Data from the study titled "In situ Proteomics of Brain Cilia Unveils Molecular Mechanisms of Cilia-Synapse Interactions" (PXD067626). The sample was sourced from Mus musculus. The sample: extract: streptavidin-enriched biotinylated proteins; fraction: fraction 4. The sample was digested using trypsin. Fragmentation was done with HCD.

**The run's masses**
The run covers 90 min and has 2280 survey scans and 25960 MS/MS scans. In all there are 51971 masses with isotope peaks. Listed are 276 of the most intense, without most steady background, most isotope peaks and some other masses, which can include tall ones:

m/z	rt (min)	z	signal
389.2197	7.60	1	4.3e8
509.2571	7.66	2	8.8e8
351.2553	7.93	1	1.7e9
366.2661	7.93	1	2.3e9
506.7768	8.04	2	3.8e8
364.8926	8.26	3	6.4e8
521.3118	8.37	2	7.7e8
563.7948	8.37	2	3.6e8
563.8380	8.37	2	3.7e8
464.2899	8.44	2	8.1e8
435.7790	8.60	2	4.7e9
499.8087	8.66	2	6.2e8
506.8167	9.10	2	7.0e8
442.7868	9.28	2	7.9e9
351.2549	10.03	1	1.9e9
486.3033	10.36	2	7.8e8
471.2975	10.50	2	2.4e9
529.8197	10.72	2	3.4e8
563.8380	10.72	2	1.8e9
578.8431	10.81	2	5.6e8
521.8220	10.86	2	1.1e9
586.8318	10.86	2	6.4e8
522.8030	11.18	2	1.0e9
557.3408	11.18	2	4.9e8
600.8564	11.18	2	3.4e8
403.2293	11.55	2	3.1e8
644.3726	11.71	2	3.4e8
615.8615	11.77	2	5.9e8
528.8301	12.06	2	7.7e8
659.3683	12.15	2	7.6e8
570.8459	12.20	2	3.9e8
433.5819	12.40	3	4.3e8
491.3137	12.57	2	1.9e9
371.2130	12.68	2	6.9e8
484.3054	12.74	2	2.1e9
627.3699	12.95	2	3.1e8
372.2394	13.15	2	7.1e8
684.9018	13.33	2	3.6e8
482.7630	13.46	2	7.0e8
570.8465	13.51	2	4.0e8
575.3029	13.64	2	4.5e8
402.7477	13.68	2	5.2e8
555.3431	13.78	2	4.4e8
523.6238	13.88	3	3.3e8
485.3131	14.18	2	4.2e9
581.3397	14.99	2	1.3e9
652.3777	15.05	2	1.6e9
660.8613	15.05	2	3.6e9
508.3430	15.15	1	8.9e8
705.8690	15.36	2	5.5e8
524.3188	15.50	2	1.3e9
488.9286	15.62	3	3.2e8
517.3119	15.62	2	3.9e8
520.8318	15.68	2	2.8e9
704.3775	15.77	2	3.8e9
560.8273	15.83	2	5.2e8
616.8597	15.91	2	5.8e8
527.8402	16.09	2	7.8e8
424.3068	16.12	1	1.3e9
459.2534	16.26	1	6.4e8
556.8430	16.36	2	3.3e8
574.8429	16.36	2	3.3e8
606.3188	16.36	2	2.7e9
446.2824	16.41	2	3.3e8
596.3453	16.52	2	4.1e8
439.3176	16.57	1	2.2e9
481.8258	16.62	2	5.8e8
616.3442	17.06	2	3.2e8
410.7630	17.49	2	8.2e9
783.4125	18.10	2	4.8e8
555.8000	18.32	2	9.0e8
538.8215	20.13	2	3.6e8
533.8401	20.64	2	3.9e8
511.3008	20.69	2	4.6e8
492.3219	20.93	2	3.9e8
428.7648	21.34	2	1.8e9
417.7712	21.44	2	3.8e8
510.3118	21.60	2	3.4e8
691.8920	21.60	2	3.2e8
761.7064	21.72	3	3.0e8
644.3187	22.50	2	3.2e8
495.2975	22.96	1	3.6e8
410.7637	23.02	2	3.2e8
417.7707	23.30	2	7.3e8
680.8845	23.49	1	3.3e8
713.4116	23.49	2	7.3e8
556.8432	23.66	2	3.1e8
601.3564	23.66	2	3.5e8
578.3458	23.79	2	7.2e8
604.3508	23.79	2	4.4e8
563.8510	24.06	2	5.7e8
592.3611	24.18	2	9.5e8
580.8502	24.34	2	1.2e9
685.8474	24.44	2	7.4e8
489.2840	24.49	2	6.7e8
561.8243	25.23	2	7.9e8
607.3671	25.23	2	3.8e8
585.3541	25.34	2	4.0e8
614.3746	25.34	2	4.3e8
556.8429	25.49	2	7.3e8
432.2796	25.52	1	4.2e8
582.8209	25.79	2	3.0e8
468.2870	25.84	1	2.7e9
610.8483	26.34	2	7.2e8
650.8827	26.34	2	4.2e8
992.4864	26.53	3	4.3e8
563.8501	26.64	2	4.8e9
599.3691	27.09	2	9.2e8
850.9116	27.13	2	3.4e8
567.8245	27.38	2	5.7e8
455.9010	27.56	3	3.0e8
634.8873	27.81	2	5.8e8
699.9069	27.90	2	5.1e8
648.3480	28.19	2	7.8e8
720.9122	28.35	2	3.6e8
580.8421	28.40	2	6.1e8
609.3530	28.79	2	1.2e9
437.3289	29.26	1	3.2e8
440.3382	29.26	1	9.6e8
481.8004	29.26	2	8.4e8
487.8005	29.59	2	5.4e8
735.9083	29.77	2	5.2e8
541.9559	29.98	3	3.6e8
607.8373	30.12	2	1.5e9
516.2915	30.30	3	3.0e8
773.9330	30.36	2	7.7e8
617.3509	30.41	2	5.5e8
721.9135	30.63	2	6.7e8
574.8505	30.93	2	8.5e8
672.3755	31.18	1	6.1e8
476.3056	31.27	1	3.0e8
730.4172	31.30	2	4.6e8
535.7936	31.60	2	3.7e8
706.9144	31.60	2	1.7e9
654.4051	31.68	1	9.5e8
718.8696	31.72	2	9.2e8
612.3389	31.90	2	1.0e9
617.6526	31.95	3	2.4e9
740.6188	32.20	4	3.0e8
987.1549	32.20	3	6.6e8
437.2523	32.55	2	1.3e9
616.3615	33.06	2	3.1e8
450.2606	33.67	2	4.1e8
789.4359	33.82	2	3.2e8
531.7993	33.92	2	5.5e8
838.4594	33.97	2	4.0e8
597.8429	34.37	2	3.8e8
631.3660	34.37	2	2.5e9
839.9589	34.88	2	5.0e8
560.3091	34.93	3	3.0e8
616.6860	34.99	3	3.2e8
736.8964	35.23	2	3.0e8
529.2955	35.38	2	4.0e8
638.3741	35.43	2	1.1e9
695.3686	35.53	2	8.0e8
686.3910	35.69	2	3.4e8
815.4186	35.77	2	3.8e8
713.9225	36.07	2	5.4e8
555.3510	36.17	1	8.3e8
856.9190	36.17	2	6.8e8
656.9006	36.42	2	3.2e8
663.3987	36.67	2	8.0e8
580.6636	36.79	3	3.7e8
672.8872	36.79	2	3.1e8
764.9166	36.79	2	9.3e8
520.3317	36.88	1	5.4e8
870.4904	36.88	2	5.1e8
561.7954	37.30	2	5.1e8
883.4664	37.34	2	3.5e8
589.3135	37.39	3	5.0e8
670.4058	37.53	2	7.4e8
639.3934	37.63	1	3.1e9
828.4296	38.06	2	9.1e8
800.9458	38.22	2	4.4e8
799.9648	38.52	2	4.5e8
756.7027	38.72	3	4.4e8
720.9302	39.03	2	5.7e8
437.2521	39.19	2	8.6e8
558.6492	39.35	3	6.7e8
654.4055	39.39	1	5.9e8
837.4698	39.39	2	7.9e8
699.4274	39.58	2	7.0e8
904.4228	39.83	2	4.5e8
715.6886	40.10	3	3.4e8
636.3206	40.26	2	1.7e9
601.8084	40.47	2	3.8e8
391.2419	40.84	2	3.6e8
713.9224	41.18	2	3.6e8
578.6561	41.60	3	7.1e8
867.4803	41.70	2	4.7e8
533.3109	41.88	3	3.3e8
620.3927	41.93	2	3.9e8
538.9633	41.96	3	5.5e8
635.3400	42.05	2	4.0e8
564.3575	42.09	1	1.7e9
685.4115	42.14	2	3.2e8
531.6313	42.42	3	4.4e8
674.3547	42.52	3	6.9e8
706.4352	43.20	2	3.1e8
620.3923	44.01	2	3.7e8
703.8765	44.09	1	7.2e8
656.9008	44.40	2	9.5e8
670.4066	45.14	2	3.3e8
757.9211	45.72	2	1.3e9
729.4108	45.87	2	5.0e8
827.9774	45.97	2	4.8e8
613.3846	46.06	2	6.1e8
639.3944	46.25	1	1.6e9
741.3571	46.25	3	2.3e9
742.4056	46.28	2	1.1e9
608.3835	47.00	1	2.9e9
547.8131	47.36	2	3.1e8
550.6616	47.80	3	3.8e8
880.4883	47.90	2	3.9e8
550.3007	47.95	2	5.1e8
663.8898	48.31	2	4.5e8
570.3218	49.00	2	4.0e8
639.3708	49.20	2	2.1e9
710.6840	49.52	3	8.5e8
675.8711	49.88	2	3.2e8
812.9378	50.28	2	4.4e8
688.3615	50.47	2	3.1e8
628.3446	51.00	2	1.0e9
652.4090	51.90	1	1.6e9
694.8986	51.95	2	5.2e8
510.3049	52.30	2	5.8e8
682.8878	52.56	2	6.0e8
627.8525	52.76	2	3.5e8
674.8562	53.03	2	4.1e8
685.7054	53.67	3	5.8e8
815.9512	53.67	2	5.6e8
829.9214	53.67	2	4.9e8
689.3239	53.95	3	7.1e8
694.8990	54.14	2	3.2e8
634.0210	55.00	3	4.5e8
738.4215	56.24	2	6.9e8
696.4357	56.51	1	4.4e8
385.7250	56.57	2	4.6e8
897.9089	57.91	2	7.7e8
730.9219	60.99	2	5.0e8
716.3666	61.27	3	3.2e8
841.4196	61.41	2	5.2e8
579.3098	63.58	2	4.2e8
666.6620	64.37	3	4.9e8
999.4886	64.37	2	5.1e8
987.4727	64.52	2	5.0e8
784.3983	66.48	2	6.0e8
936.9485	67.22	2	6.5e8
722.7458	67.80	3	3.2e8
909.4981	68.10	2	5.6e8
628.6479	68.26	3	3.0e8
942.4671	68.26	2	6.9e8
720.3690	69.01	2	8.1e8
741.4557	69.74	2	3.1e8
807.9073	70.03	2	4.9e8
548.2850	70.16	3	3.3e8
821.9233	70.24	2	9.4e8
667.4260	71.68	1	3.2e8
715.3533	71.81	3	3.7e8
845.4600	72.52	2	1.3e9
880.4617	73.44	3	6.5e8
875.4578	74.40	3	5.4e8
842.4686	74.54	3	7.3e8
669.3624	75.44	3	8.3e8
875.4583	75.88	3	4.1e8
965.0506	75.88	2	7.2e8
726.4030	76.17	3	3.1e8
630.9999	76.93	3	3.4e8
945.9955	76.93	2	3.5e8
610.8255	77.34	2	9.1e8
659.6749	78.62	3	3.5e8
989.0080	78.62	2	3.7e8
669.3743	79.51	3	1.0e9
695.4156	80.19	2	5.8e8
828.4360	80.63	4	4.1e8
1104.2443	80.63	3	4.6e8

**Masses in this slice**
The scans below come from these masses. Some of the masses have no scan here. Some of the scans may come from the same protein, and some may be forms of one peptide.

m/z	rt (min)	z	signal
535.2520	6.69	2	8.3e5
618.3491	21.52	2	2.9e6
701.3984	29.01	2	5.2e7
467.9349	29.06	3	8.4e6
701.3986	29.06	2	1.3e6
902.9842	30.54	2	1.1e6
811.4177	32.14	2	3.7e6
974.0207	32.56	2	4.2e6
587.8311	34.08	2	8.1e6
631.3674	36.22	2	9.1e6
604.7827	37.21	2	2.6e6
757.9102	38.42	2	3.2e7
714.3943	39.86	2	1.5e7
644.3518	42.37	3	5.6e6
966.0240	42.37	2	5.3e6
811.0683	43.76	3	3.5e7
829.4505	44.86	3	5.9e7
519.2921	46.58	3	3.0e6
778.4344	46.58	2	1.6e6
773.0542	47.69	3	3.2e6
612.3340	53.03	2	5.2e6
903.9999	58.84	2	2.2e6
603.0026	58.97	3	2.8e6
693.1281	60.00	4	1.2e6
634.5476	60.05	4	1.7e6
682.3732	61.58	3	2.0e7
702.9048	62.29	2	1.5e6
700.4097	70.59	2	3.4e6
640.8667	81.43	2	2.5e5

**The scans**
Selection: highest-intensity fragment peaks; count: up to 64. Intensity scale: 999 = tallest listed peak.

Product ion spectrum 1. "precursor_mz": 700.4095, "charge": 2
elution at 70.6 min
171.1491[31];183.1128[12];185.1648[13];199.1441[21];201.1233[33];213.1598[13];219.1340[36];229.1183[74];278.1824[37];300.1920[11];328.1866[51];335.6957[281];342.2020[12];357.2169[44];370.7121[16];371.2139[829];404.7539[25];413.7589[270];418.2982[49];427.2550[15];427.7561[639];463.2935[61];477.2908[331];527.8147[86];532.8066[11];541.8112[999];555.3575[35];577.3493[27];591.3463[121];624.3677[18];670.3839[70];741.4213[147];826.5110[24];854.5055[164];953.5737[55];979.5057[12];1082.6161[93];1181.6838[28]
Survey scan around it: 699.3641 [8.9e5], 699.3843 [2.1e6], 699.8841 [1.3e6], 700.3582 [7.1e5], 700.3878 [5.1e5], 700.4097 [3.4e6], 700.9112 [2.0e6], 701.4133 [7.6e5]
Proposed peptide: [TMTpro]-LHDAIVEVVT, 0.99
Peak annotations: 171.1491 [int. VV-CO] | 185.1648 [int. IV-CO] | 199.1441 [int. VV] | 201.1233 [y2-H2O] | 213.1598 [int. IV] | 219.1340 [y2] | 229.1183 [int. VE] | 300.1920 [y3-H2O] | 328.1866 [int. VEV] | 342.2020 [int. IVE] | 418.2982 [b1] | 427.2550 [int. VEVV] | 427.7561 [b5^2] | 477.2908 [b6^2] | 532.8066 [b7-H2O^2] | 541.8112 [b7^2] | 555.3575 [b2] | 591.3463 [b8^2] | 670.3839 [b3] | 741.4213 [b4] | 826.5110 [a5] | 854.5055 [b5] | 953.5737 [b6] | 1082.6161 [b7] | 1181.6838 [b8]

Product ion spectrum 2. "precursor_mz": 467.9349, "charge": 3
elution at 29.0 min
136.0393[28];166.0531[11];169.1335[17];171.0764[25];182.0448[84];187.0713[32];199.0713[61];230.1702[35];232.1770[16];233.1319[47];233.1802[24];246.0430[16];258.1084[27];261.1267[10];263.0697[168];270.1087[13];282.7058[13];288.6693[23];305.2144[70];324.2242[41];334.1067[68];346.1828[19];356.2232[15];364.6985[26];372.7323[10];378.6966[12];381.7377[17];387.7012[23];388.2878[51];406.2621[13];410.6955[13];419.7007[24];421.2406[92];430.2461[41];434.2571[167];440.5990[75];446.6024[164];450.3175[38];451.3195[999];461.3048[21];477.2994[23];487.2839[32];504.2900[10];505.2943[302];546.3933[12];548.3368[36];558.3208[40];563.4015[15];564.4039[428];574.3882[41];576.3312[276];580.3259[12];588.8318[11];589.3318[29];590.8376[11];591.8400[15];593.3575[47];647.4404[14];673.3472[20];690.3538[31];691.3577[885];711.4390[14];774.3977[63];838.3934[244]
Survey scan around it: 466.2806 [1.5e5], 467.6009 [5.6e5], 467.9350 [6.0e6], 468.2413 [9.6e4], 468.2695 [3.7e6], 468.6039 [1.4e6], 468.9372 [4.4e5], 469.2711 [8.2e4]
Proposed peptide: [TMTpro]-EAADM[Oxidation]LK[TMTpro], 0.99
Peak annotations: 187.0713 [int. AD] | 233.1319 [int. M[Oxidation]L-CO] | 258.1084 [int. AAD] | 261.1267 [int. M[Oxidation]L] | 263.0697 [int. DM[Oxidation]] | 282.7058 [y2^2] | 305.2144 [intact tag] | 324.2242 [y3-CH4SO^2] | 334.1067 [int. ADM[Oxidation]] | 356.2232 [y3^2] | 406.2621 [a1] | 434.2571 [b1] | 446.6024 [parent-CH4SO^3] | 451.3195 [y1] | 477.2994 [a2] | 487.2839 [b2-H2O] | 505.2943 [b2] | 546.3933 [y2-H2O] | 548.3368 [a3] | 558.3208 [b3-H2O] | 564.4039 [y2] | 576.3312 [b3] | 647.4404 [y3-CH4SO] | 673.3472 [b4-H2O] | 691.3577 [b4] | 711.4390 [y3] | 774.3977 [b5-CH4SO] | 838.3934 [b5]

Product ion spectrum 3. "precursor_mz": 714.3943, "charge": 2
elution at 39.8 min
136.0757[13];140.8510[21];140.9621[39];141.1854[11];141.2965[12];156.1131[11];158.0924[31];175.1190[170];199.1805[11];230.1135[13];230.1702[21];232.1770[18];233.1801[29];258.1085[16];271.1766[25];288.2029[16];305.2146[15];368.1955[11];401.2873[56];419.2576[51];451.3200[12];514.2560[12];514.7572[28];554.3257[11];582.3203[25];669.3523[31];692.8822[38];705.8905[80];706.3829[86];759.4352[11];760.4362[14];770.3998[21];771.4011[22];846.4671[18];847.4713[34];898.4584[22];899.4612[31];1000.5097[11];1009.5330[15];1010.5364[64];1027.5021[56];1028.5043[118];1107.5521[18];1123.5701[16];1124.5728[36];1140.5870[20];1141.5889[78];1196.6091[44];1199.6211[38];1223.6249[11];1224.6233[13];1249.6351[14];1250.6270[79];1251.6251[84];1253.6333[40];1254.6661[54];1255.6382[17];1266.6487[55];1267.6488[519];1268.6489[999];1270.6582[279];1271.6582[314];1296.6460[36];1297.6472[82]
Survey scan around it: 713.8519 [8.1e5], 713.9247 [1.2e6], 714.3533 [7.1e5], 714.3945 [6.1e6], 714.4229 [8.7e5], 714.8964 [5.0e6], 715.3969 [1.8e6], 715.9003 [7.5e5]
Proposed peptide: [TMTpro]-NYSTQELLR, 0.99
Peak annotations: 136.0757 [imm Y] | 158.0924 [y1-NH3] | 175.1190 [y1] | 271.1766 [y2-NH3] | 288.2029 [y2] | 305.2146 [intact tag] | 401.2873 [y3] | 419.2576 [b1] | 554.3257 [a2] | 582.3203 [b2] | 669.3523 [b3] | 759.4352 [y6] | 770.3998 [b4] | 846.4671 [y7] | 898.4584 [b5] | 1009.5330 [y8] | 1027.5021 [b6] | 1140.5870 [b7]

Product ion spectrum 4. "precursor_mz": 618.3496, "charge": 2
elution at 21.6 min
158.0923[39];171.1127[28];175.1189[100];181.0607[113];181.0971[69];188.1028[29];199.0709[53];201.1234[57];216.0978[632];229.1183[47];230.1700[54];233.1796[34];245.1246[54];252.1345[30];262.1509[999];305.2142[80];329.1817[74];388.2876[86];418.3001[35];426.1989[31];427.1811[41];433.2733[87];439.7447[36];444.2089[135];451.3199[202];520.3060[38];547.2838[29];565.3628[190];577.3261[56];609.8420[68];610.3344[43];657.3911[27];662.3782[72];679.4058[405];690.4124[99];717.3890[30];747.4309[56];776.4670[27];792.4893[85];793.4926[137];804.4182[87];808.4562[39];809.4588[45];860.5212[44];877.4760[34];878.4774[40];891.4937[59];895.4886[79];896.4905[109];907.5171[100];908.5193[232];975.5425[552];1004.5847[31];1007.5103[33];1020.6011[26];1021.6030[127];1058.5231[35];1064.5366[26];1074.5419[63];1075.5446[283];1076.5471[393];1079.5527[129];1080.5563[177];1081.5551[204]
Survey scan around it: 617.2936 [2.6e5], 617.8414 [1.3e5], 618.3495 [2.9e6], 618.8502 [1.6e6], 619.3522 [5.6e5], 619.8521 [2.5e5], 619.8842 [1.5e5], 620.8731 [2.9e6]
Proposed peptide: SQLDINNK[TMTpro], 0.99
Peak annotations: 188.1028 [a2] | 199.0709 [b2-NH3] | 216.0978 [b2] | 305.2142 [intact tag] | 329.1817 [b3] | 426.1989 [b4-H2O] | 427.1811 [b4-NH3] | 444.2089 [b4] | 451.3199 [y1] | 565.3628 [y2] | 609.8420 [parent-NH3^2] | 662.3782 [y3-NH3] | 679.4058 [y3] | 792.4893 [y4] | 907.5171 [y5] | 1020.6011 [y6]

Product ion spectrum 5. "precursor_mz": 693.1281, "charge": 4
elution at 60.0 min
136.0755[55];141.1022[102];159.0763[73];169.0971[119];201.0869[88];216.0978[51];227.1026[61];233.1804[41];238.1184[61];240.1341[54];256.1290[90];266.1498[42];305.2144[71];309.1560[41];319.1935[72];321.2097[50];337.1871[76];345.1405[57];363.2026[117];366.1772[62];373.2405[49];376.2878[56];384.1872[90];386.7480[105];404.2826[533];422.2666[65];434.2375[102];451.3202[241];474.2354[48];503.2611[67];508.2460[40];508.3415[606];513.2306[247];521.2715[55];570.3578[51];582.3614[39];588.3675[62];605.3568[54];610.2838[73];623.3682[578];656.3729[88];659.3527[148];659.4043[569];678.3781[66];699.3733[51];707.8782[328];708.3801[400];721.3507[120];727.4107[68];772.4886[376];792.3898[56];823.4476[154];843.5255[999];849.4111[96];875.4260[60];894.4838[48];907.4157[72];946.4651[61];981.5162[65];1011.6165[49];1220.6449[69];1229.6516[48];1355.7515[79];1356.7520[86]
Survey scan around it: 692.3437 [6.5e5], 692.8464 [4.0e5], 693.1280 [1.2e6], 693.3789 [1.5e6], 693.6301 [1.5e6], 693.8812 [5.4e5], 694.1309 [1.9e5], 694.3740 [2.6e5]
Proposed peptide: [TMTpro]-VPSALAPASQEPPPAASAEADGK[TMTpro], 0.99
Peak annotations: 141.1022 [int. AP-CO] | 159.0763 [int. SA] | 169.0971 [int. AP] | 201.0869 [int. AE] | 216.0978 [int. SQ] | 227.1026 [int. EP] | 238.1184 [int. PSA-H2O] | 240.1341 [int. APA] | 256.1290 [int. PSA] | 266.1498 [int. PPA] | 305.2144 [intact tag] | 337.1871 [int. PPAA] | 345.1405 [int. SQE] | 363.2026 [int. PPPA] | 376.2878 [a1] | 384.1872 [int. PASQ] | 404.2826 [b1] | 434.2375 [int. PPPAA] | 451.3202 [y1] | 508.3415 [y2] | 513.2306 [int. PASQE] | 521.2715 [int. PPPAAS] | 570.3578 [b3-H2O] | 588.3675 [b3] | 605.3568 [y3-H2O] | 610.2838 [int. PASQEP] | 623.3682 [y3] | 659.3527 [y11^2] | 659.4043 [b4] | 707.8782 [y12^2] | 708.3801 [y12^2 isotope] | 772.4886 [b5] | 823.4476 [y5] | 843.5255 [b6] | 894.4838 [y6] | 981.5162 [y7] | 1011.6165 [b8] | 1220.6449 [y10] | 1355.7515 [b11] | 1356.7520 [b11 isotope]

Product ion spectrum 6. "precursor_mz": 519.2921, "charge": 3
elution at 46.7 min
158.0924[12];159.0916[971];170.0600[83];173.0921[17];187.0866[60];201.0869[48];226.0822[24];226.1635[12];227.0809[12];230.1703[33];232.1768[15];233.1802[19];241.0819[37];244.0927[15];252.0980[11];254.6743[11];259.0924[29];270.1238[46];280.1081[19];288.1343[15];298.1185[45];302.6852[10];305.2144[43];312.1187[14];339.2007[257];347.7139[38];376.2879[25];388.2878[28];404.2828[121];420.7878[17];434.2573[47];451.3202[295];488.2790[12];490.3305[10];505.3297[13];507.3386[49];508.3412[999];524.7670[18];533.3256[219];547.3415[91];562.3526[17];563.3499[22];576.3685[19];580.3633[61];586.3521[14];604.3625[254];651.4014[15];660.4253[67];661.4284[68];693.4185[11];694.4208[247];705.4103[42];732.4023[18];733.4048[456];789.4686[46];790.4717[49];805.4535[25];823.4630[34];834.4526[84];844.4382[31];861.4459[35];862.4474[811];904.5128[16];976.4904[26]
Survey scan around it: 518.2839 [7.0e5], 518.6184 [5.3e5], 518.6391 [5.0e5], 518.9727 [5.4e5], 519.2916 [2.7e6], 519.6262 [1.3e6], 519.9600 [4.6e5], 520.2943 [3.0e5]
Proposed peptide: [TMTpro]-VEAEEWGK[TMTpro], 0.99
Peak annotations: 159.0916 [imm W] | 173.0921 [int. EA-CO] | 201.0869 [int. EA] | 226.1635 [y1^2] | 241.0819 [int. EE-H2O] | 254.6743 [y2^2] | 259.0924 [int. EE] | 305.2144 [intact tag] | 339.2007 [y3-NH3^2] | 347.7139 [y3^2] | 376.2879 [a1] | 404.2828 [b1] | 451.3202 [y1] | 490.3305 [y2-H2O] | 505.3297 [a2] | 508.3412 [y2] | 533.3256 [b2] | 576.3685 [a3] | 586.3521 [b3-H2O] | 604.3625 [b3] | 694.4208 [y3] | 705.4103 [a4] | 733.4048 [b4] | 805.4535 [y4-H2O] | 823.4630 [y4] | 834.4526 [a5] | 844.4382 [b5-H2O] | 862.4474 [b5]

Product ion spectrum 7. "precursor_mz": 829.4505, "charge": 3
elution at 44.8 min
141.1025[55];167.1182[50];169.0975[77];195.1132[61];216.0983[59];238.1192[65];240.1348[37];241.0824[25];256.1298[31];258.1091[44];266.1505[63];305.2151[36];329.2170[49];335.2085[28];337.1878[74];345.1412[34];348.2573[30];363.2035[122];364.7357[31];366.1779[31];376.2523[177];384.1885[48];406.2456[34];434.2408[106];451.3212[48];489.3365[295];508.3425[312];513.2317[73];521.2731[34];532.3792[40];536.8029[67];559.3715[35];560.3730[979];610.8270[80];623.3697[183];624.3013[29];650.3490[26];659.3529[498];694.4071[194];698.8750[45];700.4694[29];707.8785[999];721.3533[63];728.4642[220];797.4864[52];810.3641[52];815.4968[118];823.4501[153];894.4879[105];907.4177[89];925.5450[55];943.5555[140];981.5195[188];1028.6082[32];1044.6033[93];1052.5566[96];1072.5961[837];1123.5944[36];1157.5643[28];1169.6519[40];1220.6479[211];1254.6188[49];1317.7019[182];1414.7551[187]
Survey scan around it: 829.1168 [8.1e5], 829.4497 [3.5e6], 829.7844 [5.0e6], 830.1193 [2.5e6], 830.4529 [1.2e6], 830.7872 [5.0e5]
Against scan 5, the neutral mass is about 283.15 Da lighter. Recurring here: scan 5's y2, y3, y5, y6, y7, y10, y11^2 and y12^2. Moved by the same mass: that scan's b4 to 376.2523 (b1 here), b5 to 489.3365 (b2 here), b6 to 560.3730 (b3 here), b8 to 728.4642 (b5 here), b11 to 1072.5961 (b8 here).
Proposed peptide: [TMTpro]-ALAPASQEPPPAASAEADGK[TMTpro], 0.99
Peak annotations: 141.1025 [int. AP-CO] | 167.1182 [int. PP-CO] | 169.0975 [int. AP] | 195.1132 [int. PP] | 216.0983 [int. SQ] | 238.1192 [int. PAS-H2O] | 240.1348 [int. APA] | 256.1298 [int. PAS] | 258.1091 [int. QE] | 266.1505 [int. PPA] | 305.2151 [intact tag] | 337.1878 [int. PPAA] | 345.1412 [int. SQE] | 348.2573 [a1] | 363.2035 [int. PPPA] | 376.2523 [b1] | 384.1885 [int. PASQ] | 434.2408 [int. PPPAA] | 451.3212 [y1] | 489.3365 [b2] | 508.3425 [y2] | 513.2317 [int. PASQE] | 521.2731 [int. PPPAAS] | 532.3792 [a3] | 560.3730 [b3] | 610.8270 [y10^2] | 623.3697 [y3] | 650.3490 [y11-H2O^2] | 659.3529 [y11^2] | 694.4071 [y4] | 698.8750 [y12-H2O^2] | 700.4694 [a5] | 707.8785 [y12^2] | 728.4642 [b5] | 797.4864 [b6-H2O] | 815.4968 [b6] | 823.4501 [y5] | 894.4879 [y6] | 925.5450 [b7-H2O] | 943.5555 [b7] | 981.5195 [y7] | 1044.6033 [a8] | 1052.5566 [y8] | 1072.5961 [b8] | 1123.5944 [y9] | 1169.6519 [b9] | 1220.6479 [y10] | 1317.7019 [y11] | 1414.7551 [y12]

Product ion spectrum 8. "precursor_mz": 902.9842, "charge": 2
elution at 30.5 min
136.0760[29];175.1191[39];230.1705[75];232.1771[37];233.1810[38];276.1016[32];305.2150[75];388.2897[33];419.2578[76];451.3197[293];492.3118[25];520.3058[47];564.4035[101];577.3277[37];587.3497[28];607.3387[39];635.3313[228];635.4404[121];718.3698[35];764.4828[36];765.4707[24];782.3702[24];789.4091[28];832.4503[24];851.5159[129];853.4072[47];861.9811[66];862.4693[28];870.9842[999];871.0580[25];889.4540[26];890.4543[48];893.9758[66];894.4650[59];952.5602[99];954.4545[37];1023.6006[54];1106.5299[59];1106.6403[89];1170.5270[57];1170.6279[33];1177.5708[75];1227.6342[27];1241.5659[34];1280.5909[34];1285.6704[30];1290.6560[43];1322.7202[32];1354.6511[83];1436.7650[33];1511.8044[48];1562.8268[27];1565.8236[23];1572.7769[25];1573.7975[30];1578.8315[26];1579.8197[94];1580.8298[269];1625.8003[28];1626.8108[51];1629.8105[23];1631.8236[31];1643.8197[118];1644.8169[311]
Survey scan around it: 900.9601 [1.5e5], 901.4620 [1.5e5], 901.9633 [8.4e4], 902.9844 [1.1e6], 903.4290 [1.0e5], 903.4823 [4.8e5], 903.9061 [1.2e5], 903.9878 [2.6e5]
Proposed peptide: [TMTpro]-NTDM[Oxidation]ATSEALK[TMTpro], 0.99
Peak annotations: 305.2150 [intact tag] | 419.2578 [b1] | 451.3197 [y1] | 492.3118 [a2] | 520.3058 [b2] | 564.4035 [y2] | 607.3387 [a3] | 635.3313 [b3] | 635.4404 [y3] | 718.3698 [b4-CH4SO] | 764.4828 [y4] | 782.3702 [b4] | 789.4091 [b5-CH4SO] | 851.5159 [y5] | 853.4072 [b5] | 870.9842 [parent-CH4SO^2] | 890.4543 [b6-CH4SO] | 893.9758 [parent-H2O^2] | 894.4650 [parent-NH3^2] | 952.5602 [y6] | 954.4545 [b6] | 1023.6006 [y7] | 1106.5299 [b8-CH4SO] | 1106.6403 [y8-CH4SO] | 1170.5270 [b8] | 1170.6279 [y8] | 1177.5708 [b9-CH4SO] | 1241.5659 [b9] | 1285.6704 [y9] | 1290.6560 [b10-CH4SO] | 1322.7202 [y10-CH4SO] | 1354.6511 [b10]

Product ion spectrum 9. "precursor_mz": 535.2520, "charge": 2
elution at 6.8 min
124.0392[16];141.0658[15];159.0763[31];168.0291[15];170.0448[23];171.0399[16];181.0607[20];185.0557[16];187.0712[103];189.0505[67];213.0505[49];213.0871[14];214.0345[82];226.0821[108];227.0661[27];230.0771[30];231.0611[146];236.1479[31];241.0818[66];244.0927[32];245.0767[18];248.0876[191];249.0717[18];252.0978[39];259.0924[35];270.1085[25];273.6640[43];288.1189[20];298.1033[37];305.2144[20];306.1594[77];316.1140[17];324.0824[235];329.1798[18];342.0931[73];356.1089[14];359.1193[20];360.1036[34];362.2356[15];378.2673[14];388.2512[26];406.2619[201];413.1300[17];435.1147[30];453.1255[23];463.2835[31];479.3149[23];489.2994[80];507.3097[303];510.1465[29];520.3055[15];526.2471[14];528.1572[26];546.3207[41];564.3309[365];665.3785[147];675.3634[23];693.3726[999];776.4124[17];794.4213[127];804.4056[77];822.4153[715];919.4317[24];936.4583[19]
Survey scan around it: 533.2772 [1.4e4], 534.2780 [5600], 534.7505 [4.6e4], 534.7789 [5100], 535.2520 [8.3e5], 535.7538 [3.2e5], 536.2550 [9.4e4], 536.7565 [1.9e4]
Proposed peptide: [TMTpro]-TTGEEND, 0.99
Peak annotations: 141.0658 [int. TG-H2O] | 159.0763 [int. TG] | 187.0712 [int. GE] | 226.0821 [int. EN-H2O] | 230.0771 [y2-H2O] | 231.0611 [y2-NH3] | 241.0818 [int. EE-H2O] | 244.0927 [int. EN] | 248.0876 [y2] | 259.0924 [int. EE] | 270.1085 [int. TGE-H2O] | 288.1189 [int. TGE] | 298.1033 [int. GEE-H2O] | 305.2144 [intact tag] | 316.1140 [int. GEE] | 359.1193 [y3-H2O] | 360.1036 [y3-NH3] | 378.2673 [a1] | 406.2619 [b1] | 479.3149 [a2] | 489.2994 [b2-H2O] | 507.3097 [b2] | 526.2471 [parent-H2O^2] | 546.3207 [b3-H2O] | 564.3309 [b3] | 665.3785 [a4] | 675.3634 [b4-H2O] | 693.3726 [b4] | 794.4213 [a5] | 804.4056 [b5-H2O] | 822.4153 [b5] | 919.4317 [b6-NH3] | 936.4583 [b6]

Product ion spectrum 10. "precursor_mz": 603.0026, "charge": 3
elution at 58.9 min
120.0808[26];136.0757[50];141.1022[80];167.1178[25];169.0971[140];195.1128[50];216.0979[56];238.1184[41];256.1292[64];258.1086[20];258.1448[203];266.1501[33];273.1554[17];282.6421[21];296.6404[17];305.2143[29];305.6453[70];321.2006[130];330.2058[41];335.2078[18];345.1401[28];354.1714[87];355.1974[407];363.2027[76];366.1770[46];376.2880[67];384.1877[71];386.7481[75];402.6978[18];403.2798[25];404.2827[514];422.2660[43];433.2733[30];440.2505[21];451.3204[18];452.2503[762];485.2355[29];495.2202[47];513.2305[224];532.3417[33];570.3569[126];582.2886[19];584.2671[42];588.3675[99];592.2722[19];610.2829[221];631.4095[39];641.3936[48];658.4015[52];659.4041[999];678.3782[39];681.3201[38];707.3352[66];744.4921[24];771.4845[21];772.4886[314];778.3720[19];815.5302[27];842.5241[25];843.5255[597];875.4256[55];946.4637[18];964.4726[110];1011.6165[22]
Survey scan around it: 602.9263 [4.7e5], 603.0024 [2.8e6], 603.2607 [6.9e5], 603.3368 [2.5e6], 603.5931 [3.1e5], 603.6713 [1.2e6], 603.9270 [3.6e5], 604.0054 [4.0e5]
Compared with scan 5, this peptide measures about 962.50 Da lighter. The peaks in common include that scan's b1, b3, b4, b5, b6 and b8. Shifted by that mass: that scan's y10 to 258.1448 (y3 here).
Proposed peptide: [TMTpro]-VPSALAPASQEPPPAA, 0.99
Peak annotations: 141.1022 [int. AP-CO] | 167.1178 [int. PP-CO] | 169.0971 [int. AP] | 195.1128 [int. PP] | 216.0979 [int. SQ] | 238.1184 [int. PSA-H2O] | 256.1292 [int. PSA] | 258.1086 [int. QE] | 258.1448 [y3] | 266.1501 [int. PPA] | 305.2143 [intact tag] | 345.1401 [int. SQE] | 355.1974 [y4] | 363.2027 [int. PPPA] | 376.2880 [a1] | 384.1877 [int. PASQ] | 404.2827 [b1] | 440.2505 [int. PSALA] | 452.2503 [y5] | 513.2305 [int. PASQE] | 570.3569 [b3-H2O] | 588.3675 [b3] | 610.2829 [int. PASQEP] | 631.4095 [a4] | 641.3936 [b4-H2O] | 659.4041 [b4] | 744.4921 [a5] | 772.4886 [b5] | 778.3720 [y8-H2O] | 815.5302 [a6] | 843.5255 [b6] | 946.4637 [y10-H2O] | 964.4726 [y10] | 1011.6165 [b8]

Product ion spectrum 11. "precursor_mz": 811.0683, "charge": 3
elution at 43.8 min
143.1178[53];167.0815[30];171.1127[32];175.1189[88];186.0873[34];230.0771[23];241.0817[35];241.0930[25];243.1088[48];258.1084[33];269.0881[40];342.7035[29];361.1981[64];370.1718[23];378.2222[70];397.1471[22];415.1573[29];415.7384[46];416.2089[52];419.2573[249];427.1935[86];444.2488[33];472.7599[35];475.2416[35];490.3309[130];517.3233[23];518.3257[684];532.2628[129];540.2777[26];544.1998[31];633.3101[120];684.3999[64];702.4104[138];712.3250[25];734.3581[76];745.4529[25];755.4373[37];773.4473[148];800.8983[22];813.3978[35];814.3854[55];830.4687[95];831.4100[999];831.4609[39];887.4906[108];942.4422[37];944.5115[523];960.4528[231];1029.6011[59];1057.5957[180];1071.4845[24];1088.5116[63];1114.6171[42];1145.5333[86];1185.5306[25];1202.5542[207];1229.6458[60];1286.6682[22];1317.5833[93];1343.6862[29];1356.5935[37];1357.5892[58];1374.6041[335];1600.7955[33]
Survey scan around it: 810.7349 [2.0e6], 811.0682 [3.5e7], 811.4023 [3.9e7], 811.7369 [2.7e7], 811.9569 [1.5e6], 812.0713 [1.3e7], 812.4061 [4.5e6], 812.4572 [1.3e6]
Proposed peptide: [TMTpro]-NVPSAGGGIGDGGQEPTTGNWR, 0.99
Peak annotations: 143.1178 [int. GI-CO] | 171.1127 [int. GI] | 175.1189 [y1] | 186.0873 [int. GQ] | 230.0771 [int. GDG] | 243.1088 [int. GGQ] | 258.1084 [int. QE] | 361.1981 [y2] | 370.1718 [int. PSAGG] | 416.2089 [y7^2] | 419.2573 [b1] | 427.1935 [int. PSAGGG] | 475.2416 [y3] | 490.3309 [a2] | 518.3257 [b2] | 532.2628 [y4] | 633.3101 [y5] | 684.3999 [b4-H2O] | 702.4104 [b4] | 734.3581 [y6] | 745.4529 [a5] | 755.4373 [b5-H2O] | 773.4473 [b5] | 813.3978 [y7-H2O] | 814.3854 [y7-NH3] | 830.4687 [b6] | 831.4100 [y7] | 887.4906 [b7] | 942.4422 [y8-H2O] | 944.5115 [b8] | 960.4528 [y8] | 1029.6011 [a9] | 1057.5957 [b9] | 1071.4845 [y9-NH3] | 1088.5116 [y9] | 1114.6171 [b10] | 1145.5333 [y10] | 1185.5306 [y11-NH3] | 1202.5542 [y11] | 1229.6458 [b11] | 1286.6682 [b12] | 1317.5833 [y12] | 1343.6862 [b13] | 1356.5935 [y13-H2O] | 1357.5892 [y13-H2O isotope] | 1374.6041 [y13] | 1600.7955 [b15]

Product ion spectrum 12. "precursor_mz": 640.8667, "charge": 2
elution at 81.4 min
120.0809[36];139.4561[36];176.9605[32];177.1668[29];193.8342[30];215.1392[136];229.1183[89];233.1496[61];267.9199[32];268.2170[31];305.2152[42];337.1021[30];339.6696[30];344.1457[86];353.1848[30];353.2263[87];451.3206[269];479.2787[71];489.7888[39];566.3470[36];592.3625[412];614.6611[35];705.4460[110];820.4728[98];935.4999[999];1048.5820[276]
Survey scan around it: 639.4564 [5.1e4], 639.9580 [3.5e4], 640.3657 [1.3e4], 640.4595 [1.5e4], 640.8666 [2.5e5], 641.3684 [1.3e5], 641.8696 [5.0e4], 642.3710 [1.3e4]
Proposed peptide: [TMTpro]-SSLLDDLLT, 0.99
Peak annotations: 215.1392 [y2-H2O] | 229.1183 [int. LD] | 233.1496 [y2] | 305.2152 [intact tag] | 344.1457 [int. LDD] | 479.2787 [b2] | 592.3625 [b3] | 705.4460 [b4] | 820.4728 [b5] | 935.4999 [b6] | 1048.5820 [b7]

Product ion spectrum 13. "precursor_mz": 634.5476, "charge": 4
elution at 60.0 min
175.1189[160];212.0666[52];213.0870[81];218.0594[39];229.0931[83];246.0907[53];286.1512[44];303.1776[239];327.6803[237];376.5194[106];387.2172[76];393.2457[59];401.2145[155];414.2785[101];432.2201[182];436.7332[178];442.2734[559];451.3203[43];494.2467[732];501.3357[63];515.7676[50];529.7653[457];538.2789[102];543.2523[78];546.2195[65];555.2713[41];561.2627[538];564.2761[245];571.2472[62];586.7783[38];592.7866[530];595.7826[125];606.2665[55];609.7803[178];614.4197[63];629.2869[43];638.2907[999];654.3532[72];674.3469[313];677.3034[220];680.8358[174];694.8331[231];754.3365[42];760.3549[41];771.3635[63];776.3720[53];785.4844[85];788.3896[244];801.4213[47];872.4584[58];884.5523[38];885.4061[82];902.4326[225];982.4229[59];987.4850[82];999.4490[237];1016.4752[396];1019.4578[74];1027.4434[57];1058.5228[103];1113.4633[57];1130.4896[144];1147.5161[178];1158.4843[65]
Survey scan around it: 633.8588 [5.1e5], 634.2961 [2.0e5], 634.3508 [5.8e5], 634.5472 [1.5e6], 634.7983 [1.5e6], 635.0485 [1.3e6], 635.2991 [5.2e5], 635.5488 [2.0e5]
Proposed peptide: [TMTpro]-HPDFADAC[Carbamidomethyl]GLMNNNIEEQR, 0.99
Peak annotations: 175.1189 [y1] | 213.0870 [int. PD] | 218.0594 [int. C[Carbamidomethyl]G] | 229.0931 [int. NN] | 246.0907 [int. MN] | 286.1512 [y2-NH3] | 303.1776 [y2] | 327.6803 [b3^2] | 401.2145 [b4^2] | 414.2785 [a1] | 432.2201 [y3] | 436.7332 [b5^2] | 442.2734 [b1] | 494.2467 [b6^2] | 529.7653 [b7^2] | 543.2523 [y4-H2O] | 546.2195 [int. PDFAD] | 561.2627 [y4] | 609.7803 [b8^2] | 629.2869 [b9-H2O^2] | 638.2907 [b9^2] | 654.3532 [b3] | 674.3469 [y5] | 694.8331 [b10^2] | 760.3549 [b11^2] | 771.3635 [y6-NH3] | 788.3896 [y6] | 801.4213 [b4] | 872.4584 [b5] | 885.4061 [y7-NH3] | 902.4326 [y7] | 987.4850 [b6] | 999.4490 [y8-NH3] | 1016.4752 [y8] | 1058.5228 [b7] | 1130.4896 [y9-NH3] | 1147.5161 [y9]

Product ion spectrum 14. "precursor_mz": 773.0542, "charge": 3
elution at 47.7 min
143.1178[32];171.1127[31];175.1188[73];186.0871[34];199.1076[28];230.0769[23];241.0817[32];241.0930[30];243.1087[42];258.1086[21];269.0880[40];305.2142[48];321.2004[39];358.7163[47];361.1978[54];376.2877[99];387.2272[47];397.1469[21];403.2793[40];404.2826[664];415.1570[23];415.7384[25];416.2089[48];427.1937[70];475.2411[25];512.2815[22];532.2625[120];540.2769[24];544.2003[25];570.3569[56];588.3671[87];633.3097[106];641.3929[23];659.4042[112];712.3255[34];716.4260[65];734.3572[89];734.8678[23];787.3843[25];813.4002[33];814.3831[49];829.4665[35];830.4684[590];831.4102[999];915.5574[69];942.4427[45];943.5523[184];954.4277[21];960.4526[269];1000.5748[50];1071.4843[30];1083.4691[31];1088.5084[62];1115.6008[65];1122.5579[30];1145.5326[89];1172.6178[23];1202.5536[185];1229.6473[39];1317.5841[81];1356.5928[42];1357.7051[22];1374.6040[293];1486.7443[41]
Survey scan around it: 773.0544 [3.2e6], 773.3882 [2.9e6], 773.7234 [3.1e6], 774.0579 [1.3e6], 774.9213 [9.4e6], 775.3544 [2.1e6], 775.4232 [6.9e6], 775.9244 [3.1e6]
Relative to scan 11, this peptide measures about 114.04 Da lighter. Shared peaks include scan 11's y7, y7^2, y8, y9, y10, y11, y12 and y13. Moved by the same mass: scan 11's b2 to 404.2826 (b1 here), b4 to 588.3671 (b3 here), b5 to 659.4042 (b4 here), b6 to 716.4260 (b5 here), b8 to 830.4684 (b7 here).
Proposed peptide: [TMTpro]-VPSAGGGIGDGGQEPTTGNWR, 0.99
Peak annotations: 143.1178 [int. GI-CO] | 171.1127 [int. GI] | 175.1188 [y1] | 186.0871 [int. GQ] | 199.1076 [int. PT] | 230.0769 [int. GDG] | 243.1087 [int. GGQ] | 258.1086 [int. QE] | 305.2142 [intact tag] | 361.1978 [y2] | 376.2877 [a1] | 404.2826 [b1] | 416.2089 [y7^2] | 427.1937 [int. PSAGGG] | 475.2411 [y3] | 532.2625 [y4] | 570.3569 [b3-H2O] | 588.3671 [b3] | 633.3097 [y5] | 641.3929 [b4-H2O] | 659.4042 [b4] | 716.4260 [b5] | 734.3572 [y6] | 813.4002 [y7-H2O] | 814.3831 [y7-NH3] | 830.4684 [b7] | 831.4102 [y7] | 915.5574 [a8] | 942.4427 [y8-H2O] | 943.5523 [b8] | 960.4526 [y8] | 1000.5748 [b9] | 1071.4843 [y9-NH3] | 1088.5084 [y9] | 1115.6008 [b10] | 1145.5326 [y10] | 1172.6178 [b11] | 1202.5536 [y11] | 1229.6473 [b12] | 1317.5841 [y12] | 1356.5928 [y13-H2O] | 1357.7051 [b13] | 1374.6040 [y13] | 1486.7443 [b14]

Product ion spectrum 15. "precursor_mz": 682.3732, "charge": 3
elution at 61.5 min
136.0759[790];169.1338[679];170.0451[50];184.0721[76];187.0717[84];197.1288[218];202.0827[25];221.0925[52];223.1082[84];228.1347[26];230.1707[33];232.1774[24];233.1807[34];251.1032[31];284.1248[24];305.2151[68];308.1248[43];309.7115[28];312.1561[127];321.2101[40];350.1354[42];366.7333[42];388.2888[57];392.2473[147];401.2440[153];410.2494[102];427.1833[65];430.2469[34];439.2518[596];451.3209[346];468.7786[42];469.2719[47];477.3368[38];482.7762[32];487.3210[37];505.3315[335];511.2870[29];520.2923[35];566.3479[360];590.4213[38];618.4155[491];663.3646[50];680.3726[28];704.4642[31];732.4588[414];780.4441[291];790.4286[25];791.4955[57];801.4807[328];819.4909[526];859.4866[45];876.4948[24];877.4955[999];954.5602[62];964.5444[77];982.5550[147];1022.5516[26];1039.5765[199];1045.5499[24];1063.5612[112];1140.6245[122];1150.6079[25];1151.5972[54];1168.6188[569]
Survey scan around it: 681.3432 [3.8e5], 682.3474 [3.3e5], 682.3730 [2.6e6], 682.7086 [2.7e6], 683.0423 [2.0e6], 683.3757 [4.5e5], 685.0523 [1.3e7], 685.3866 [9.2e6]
Proposed peptide: [TMTpro]-SLLNSYGEPVDDK[TMTpro], 0.99
Peak annotations: 136.0759 [imm Y] | 169.1338 [int. PV-CO] | 184.0721 [int. NS-H2O] | 187.0717 [int. GE] | 197.1288 [int. PV] | 202.0827 [int. NS] | 221.0925 [int. YG] | 223.1082 [int. SY-CO] | 228.1347 [int. LN] | 251.1032 [int. SY] | 284.1248 [int. GEP] | 305.2151 [intact tag] | 308.1248 [int. SYG] | 312.1561 [int. PVD] | 350.1354 [int. YGE] | 392.2473 [b1] | 427.1833 [int. PVDD] | 430.2469 [y5-H2O^2] | 439.2518 [y5^2] | 451.3209 [y1] | 477.3368 [a2] | 487.3210 [b2-H2O] | 505.3315 [b2] | 566.3479 [y2] | 590.4213 [a3] | 618.4155 [b3] | 663.3646 [y3-H2O] | 704.4642 [a4] | 732.4588 [b4] | 780.4441 [y4] | 791.4955 [a5] | 801.4807 [b5-H2O] | 819.4909 [b5] | 859.4866 [y5-H2O] | 877.4955 [y5] | 954.5602 [a6] | 964.5444 [b6-H2O] | 982.5550 [b6] | 1022.5516 [b7-NH3] | 1039.5765 [b7] | 1045.5499 [y7-H2O] | 1063.5612 [y7] | 1140.6245 [a8] | 1150.6079 [b8-H2O] | 1151.5972 [b8-NH3] | 1168.6188 [b8]

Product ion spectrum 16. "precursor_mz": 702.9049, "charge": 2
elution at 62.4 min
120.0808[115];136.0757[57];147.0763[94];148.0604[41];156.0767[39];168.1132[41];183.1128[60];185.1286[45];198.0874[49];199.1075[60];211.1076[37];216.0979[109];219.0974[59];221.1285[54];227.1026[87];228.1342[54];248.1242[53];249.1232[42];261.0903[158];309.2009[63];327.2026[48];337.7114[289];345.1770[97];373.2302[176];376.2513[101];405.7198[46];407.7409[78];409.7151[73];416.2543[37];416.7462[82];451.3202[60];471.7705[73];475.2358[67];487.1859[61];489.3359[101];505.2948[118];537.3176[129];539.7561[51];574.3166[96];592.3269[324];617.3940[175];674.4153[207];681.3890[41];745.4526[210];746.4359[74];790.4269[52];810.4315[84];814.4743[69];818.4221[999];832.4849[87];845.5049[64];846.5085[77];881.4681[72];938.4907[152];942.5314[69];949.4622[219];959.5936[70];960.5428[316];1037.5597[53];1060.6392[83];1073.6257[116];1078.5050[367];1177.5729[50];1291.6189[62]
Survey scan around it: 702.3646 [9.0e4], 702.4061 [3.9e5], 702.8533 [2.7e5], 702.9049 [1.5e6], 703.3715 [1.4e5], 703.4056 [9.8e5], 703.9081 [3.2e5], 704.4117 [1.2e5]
Proposed peptide: [TMTpro]-ALQGASQIIAE, 0.99
Peak annotations: 148.0604 [y1] | 198.0874 [int. GAS-H2O] | 216.0979 [int. GAS] | 219.0974 [y2] | 376.2513 [b1] | 489.3359 [b2] | 617.3940 [b3] | 674.4153 [b4] | 745.4526 [b5] | 814.4743 [b6-H2O] | 832.4849 [b6] | 942.5314 [b7-H2O] | 960.5428 [b7] | 1073.6257 [b8]

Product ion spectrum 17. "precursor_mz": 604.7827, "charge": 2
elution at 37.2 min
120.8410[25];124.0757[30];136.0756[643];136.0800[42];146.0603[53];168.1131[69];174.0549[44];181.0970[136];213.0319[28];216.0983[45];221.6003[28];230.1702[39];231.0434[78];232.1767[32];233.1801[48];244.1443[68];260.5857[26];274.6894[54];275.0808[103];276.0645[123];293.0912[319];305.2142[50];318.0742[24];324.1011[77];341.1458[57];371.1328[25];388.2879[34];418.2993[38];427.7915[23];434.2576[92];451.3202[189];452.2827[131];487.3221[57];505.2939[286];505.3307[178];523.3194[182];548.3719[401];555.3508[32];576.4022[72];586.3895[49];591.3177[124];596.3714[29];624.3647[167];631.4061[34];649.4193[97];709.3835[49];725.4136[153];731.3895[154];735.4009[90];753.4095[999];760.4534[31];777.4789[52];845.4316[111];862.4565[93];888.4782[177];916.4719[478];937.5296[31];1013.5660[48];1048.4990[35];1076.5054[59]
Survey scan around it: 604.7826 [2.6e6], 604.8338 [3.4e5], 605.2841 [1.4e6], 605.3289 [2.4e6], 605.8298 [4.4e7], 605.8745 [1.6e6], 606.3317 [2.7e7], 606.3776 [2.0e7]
Proposed peptide: [TMTpro]-FATEYC[Carbamidomethyl]N, 0.98
Peak annotations: 136.0756 [imm Y] | 275.0808 [y2-H2O] | 276.0645 [y2-NH3] | 293.0912 [y2] | 305.2142 [intact tag] | 324.1011 [int. YC[Carbamidomethyl]] | 452.2827 [b1] | 523.3194 [b2] | 596.3714 [a3] | 624.3647 [b3] | 725.4136 [a4] | 735.4009 [b4-H2O] | 753.4095 [b4] | 888.4782 [a5] | 916.4719 [b5] | 1076.5054 [b6]

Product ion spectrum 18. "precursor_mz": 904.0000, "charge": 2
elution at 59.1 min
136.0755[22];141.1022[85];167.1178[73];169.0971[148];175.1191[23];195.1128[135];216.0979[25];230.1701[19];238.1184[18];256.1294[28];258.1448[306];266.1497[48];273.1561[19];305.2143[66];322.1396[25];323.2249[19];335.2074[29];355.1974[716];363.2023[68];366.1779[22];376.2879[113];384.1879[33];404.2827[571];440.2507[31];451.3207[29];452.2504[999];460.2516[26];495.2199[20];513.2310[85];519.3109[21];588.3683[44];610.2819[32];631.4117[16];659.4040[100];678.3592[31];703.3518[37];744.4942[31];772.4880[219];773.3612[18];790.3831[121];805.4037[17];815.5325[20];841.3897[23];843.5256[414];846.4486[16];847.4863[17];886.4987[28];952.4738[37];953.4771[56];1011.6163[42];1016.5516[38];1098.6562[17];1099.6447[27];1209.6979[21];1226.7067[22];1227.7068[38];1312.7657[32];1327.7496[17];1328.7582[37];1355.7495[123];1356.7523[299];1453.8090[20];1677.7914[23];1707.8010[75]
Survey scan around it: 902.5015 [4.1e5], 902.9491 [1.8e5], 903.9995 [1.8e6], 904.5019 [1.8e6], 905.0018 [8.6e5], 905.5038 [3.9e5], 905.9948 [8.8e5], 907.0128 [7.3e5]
The same neutral mass as scan 10, in a different charge state and at about the same time. Recurring here: that scan's b3, b4, b5, b6, b8, y3, y4 and y5.
Proposed peptide: [TMTpro]-VPSALAPASQEPPPAA, 0.99
Peak annotations: 141.1022 [int. AP-CO] | 167.1178 [int. PP-CO] | 169.0971 [int. AP] | 195.1128 [int. PP] | 216.0979 [int. SQ] | 238.1184 [int. PSA-H2O] | 256.1294 [int. PSA] | 258.1448 [y3] | 266.1497 [int. PPA] | 305.2143 [intact tag] | 355.1974 [y4] | 363.2023 [int. PPPA] | 376.2879 [a1] | 384.1879 [int. PASQ] | 404.2827 [b1] | 440.2507 [int. PSALA] | 452.2504 [y5] | 513.2310 [int. PASQE] | 588.3683 [b3] | 610.2819 [int. PASQEP] | 631.4117 [a4] | 659.4040 [b4] | 744.4942 [a5] | 772.4880 [b5] | 815.5325 [a6] | 843.5256 [b6] | 1011.6163 [b8] | 1098.6562 [b9] | 1226.7067 [b10] | 1327.7496 [a11] | 1355.7495 [b11]

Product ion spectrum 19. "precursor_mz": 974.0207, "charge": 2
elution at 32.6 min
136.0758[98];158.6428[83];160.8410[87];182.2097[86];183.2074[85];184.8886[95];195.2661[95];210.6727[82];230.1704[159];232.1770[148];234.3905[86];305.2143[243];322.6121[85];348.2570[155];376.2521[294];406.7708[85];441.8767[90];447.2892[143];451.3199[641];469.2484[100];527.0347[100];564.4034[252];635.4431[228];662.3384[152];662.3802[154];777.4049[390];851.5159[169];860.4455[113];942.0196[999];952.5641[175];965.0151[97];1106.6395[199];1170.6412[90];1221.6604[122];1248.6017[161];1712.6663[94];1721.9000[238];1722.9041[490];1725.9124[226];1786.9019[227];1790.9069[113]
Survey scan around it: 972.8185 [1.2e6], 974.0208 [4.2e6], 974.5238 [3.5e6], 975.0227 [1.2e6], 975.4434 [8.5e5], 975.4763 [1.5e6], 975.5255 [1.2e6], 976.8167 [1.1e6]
Relative to scan 8, this peptide measures about 142.07 Da heavier. Shared peaks include that scan's y1, y2, y3, y5, y6 and y8. Shifted by that mass: scan 8's b2 to 662.3802 (b4 here), b3 to 777.4049 (b5 here).
Proposed peptide: [TMTpro]-AANTDM[Oxidation]ATSEALK[TMTpro], 0.99
Peak annotations: 305.2143 [intact tag] | 348.2570 [a1] | 376.2521 [b1] | 447.2892 [b2] | 451.3199 [y1] | 564.4034 [y2] | 635.4431 [y3] | 662.3802 [b4] | 777.4049 [b5] | 851.5159 [y5] | 860.4455 [b6-CH4SO] | 942.0196 [parent-CH4SO^2] | 952.5641 [y6] | 965.0151 [parent-H2O^2] | 1106.6395 [y8-CH4SO] | 1170.6412 [y8] | 1221.6604 [y9-CH4SO] | 1248.6017 [b10-CH4SO]

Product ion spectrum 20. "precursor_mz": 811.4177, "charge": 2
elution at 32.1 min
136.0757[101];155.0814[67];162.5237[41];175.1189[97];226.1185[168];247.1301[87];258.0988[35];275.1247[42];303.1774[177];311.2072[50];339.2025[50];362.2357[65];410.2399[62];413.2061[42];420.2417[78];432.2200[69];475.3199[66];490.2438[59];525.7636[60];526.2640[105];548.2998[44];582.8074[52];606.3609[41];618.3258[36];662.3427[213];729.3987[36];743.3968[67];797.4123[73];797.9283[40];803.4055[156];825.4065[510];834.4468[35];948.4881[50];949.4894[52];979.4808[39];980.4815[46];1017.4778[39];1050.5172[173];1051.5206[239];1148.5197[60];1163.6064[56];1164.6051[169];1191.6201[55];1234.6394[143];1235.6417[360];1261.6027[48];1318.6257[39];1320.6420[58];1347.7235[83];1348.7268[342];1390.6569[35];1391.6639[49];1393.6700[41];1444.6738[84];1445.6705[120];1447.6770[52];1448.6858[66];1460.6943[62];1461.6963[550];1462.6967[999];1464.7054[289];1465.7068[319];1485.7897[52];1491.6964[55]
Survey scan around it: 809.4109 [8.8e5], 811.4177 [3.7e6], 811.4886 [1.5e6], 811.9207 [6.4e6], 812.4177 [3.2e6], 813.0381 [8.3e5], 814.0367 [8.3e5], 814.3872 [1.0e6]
Against scan 13, this peptide measures about 913.34 Da lighter. The peaks in common include scan 13's y1, y2 and y3.
Proposed peptide: [TMTpro]-GLMNNNIEEQR, 0.90
Peak annotations: 175.1189 [y1] | 303.1774 [y2] | 362.2357 [b1] | 432.2200 [y3] | 475.3199 [b2] | 606.3609 [b3] | 834.4468 [b5] | 948.4881 [b6] | 949.4894 [b6 isotope]

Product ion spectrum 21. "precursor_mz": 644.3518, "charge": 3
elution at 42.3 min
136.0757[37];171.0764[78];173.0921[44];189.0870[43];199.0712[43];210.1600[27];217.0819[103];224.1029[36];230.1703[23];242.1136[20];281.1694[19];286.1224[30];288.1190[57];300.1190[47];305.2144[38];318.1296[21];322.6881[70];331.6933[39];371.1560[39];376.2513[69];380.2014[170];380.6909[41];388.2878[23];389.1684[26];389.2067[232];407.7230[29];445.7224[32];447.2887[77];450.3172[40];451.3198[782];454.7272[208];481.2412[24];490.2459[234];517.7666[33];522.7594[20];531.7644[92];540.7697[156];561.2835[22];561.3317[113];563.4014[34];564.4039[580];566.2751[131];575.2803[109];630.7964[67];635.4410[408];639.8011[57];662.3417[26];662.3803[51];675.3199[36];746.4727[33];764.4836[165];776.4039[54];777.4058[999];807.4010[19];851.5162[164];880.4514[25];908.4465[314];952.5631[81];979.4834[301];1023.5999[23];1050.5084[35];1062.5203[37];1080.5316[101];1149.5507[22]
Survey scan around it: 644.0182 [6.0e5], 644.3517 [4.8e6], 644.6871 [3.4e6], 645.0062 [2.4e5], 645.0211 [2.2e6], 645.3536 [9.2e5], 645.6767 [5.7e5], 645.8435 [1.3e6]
Against scan 19, the neutral mass is about 15.99 Da lighter. Shared peaks include that scan's b2, b4, b5, y1, y2, y3, y5 and y6.
Proposed peptide: [TMTpro]-AANTDMATSEALK[TMTpro], 0.99
Peak annotations: 171.0764 [int. TS-H2O] | 173.0921 [int. AT] | 189.0870 [int. TS] | 199.0712 [int. TD-H2O] | 217.0819 [int. TD] | 288.1190 [int. SEA] | 300.1190 [int. TSE-H2O] | 305.2144 [intact tag] | 318.1296 [int. TSE] | 376.2513 [b1] | 389.1684 [int. ATSE] | 447.2887 [b2] | 451.3198 [y1] | 561.3317 [b3] | 564.4039 [y2] | 635.4410 [y3] | 662.3803 [b4] | 746.4727 [y4-H2O] | 764.4836 [y4] | 777.4058 [b5] | 851.5162 [y5] | 880.4514 [a6] | 908.4465 [b6] | 952.5631 [y6] | 979.4834 [b7] | 1023.5999 [y7] | 1062.5203 [b8-H2O] | 1080.5316 [b8] | 1149.5507 [b9-H2O]

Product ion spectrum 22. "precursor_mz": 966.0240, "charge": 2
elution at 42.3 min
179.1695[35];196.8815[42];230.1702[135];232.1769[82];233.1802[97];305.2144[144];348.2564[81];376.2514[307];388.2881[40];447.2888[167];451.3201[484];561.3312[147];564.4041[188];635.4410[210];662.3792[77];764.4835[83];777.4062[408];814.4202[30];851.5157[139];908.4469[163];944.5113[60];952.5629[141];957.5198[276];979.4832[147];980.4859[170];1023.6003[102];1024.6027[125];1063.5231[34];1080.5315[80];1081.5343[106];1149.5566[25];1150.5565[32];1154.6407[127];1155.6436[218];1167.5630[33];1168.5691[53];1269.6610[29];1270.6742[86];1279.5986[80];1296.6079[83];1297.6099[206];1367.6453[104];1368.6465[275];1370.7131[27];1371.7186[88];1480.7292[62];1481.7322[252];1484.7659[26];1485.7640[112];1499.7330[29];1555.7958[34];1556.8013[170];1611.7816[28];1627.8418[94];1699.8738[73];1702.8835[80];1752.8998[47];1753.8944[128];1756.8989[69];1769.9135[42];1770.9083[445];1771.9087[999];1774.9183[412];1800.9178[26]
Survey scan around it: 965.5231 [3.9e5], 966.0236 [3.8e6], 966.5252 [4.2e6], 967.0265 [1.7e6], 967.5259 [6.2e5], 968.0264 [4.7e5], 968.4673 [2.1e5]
The same neutral mass as scan 21, at another charge and at about the same time. The peaks in common include that scan's b8, y1, y2, y3, y4, y5, y6 and y7.
Proposed peptide: [TMTpro]-AANTDMATSEALK[TMTpro], 0.99
Peak annotations: 305.2144 [intact tag] | 348.2564 [a1] | 376.2514 [b1] | 447.2888 [b2] | 451.3201 [y1] | 561.3312 [b3] | 564.4041 [y2] | 635.4410 [y3] | 662.3792 [b4] | 764.4835 [y4] | 777.4062 [b5] | 851.5157 [y5] | 908.4469 [b6] | 952.5629 [y6] | 979.4832 [b7] | 980.4859 [b7 isotope] | 1023.6003 [y7] | 1024.6027 [y7 isotope] | 1080.5315 [b8] | 1081.5343 [b8 isotope] | 1149.5566 [b9-H2O] | 1150.5565 [b9-H2O isotope] | 1154.6407 [y8] | 1167.5630 [b9] | 1269.6610 [y9] | 1296.6079 [b10] | 1367.6453 [b11] | 1370.7131 [y10] | 1480.7292 [b12] | 1484.7659 [y11] | 1555.7958 [y12]

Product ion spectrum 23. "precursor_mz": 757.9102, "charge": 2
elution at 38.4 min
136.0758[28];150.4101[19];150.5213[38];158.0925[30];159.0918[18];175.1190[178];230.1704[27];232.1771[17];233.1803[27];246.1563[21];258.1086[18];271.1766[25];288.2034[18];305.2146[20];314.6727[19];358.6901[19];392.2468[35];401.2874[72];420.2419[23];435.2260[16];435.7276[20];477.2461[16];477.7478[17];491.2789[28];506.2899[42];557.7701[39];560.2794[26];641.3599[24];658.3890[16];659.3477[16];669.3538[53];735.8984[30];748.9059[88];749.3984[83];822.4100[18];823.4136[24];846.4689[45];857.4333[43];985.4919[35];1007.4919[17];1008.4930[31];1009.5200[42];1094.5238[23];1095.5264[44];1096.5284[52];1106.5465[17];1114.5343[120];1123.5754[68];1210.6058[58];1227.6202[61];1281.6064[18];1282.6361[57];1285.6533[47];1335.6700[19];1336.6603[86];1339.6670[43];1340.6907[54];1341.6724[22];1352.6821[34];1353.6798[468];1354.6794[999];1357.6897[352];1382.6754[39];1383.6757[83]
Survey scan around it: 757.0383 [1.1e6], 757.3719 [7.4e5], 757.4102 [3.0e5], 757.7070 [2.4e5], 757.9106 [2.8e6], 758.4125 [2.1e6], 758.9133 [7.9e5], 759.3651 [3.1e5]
Compared with scan 3, the neutral mass is about 87.03 Da heavier. Shared peaks include scan 3's y1, y2, y3 and y7. Moved by the same mass: that scan's b1 to 506.2899 (b2 here), b2 to 669.3538 (b3 here), b4 to 857.4333 (b5 here), b5 to 985.4919 (b6 here), b6 to 1114.5343 (b7 here).
Proposed peptide: [TMTpro]-SNYSTQELLR, 0.99
Peak annotations: 136.0758 [imm Y] | 158.0925 [y1-NH3] | 175.1190 [y1] | 271.1766 [y2-NH3] | 288.2034 [y2] | 305.2146 [intact tag] | 392.2468 [b1] | 401.2874 [y3] | 506.2899 [b2] | 641.3599 [a3] | 658.3890 [y5] | 669.3538 [b3] | 748.9059 [parent-H2O^2] | 749.3984 [parent-NH3^2] | 846.4689 [y7] | 857.4333 [b5] | 985.4919 [b6] | 1096.5284 [b7-H2O] | 1106.5465 [y9-NH3] | 1114.5343 [b7] | 1123.5754 [y9] | 1227.6202 [b8]

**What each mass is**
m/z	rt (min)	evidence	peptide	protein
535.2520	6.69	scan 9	[TMTpro]-TTGEEND	a variant or close relative of Dnm1l
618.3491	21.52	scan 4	SQLDINNK[TMTpro]	Dnm1l
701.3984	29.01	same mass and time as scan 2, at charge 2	[TMTpro]-EAADM[Oxidation]LK[TMTpro]	Dnm1l
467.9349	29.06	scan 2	[TMTpro]-EAADM[Oxidation]LK[TMTpro]	Dnm1l
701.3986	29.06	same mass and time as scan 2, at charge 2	[TMTpro]-EAADM[Oxidation]LK[TMTpro]	Dnm1l
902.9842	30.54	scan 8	[TMTpro]-NTDM[Oxidation]ATSEALK[TMTpro]	Dnm1l
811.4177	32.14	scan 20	[TMTpro]-GLMNNNIEEQR	Dnm1l
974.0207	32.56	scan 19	[TMTpro]-AANTDM[Oxidation]ATSEALK[TMTpro]	Dnm1l
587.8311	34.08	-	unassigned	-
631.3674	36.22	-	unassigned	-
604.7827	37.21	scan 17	[TMTpro]-FATEYC[Carbamidomethyl]N	Dnm1l
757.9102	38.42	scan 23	[TMTpro]-SNYSTQELLR	Dnm1l
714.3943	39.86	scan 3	[TMTpro]-NYSTQELLR	Dnm1l
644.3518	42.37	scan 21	[TMTpro]-AANTDMATSEALK[TMTpro]	Dnm1l
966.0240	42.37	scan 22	[TMTpro]-AANTDMATSEALK[TMTpro]	Dnm1l
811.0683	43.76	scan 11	[TMTpro]-NVPSAGGGIGDGGQEPTTGNWR	Dnm1l
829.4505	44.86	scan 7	[TMTpro]-ALAPASQEPPPAASAEADGK[TMTpro]	Dnm1l
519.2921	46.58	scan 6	[TMTpro]-VEAEEWGK[TMTpro]	Dnm1l
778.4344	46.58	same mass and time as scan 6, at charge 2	[TMTpro]-VEAEEWGK[TMTpro]	Dnm1l
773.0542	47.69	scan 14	[TMTpro]-VPSAGGGIGDGGQEPTTGNWR	Dnm1l
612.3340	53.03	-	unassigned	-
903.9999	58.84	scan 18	[TMTpro]-VPSALAPASQEPPPAA	Dnm1l
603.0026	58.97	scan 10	[TMTpro]-VPSALAPASQEPPPAA	Dnm1l
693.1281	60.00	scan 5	[TMTpro]-VPSALAPASQEPPPAASAEADGK[TMTpro]	Dnm1l
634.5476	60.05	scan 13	[TMTpro]-HPDFADAC[Carbamidomethyl]GLMNNNIEEQR	Dnm1l
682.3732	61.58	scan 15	[TMTpro]-SLLNSYGEPVDDK[TMTpro]	Dnm1l
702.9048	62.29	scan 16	[TMTpro]-ALQGASQIIAE	Dnm1l
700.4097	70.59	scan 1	[TMTpro]-LHDAIVEVVT	Dnm1l
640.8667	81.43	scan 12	[TMTpro]-SSLLDDLLT	Dnm1l

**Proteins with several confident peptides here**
- Scans 1, 2, 3, 4, 5, 6, 7, 8, 9, 10, 11, 12, 13, 14, 15, 16, 17, 18, 19, 20, 21, 22 and 23: 20 peptides of Dynamin-1-like protein (Dnm1l, Q8K1M6) or of its close relatives.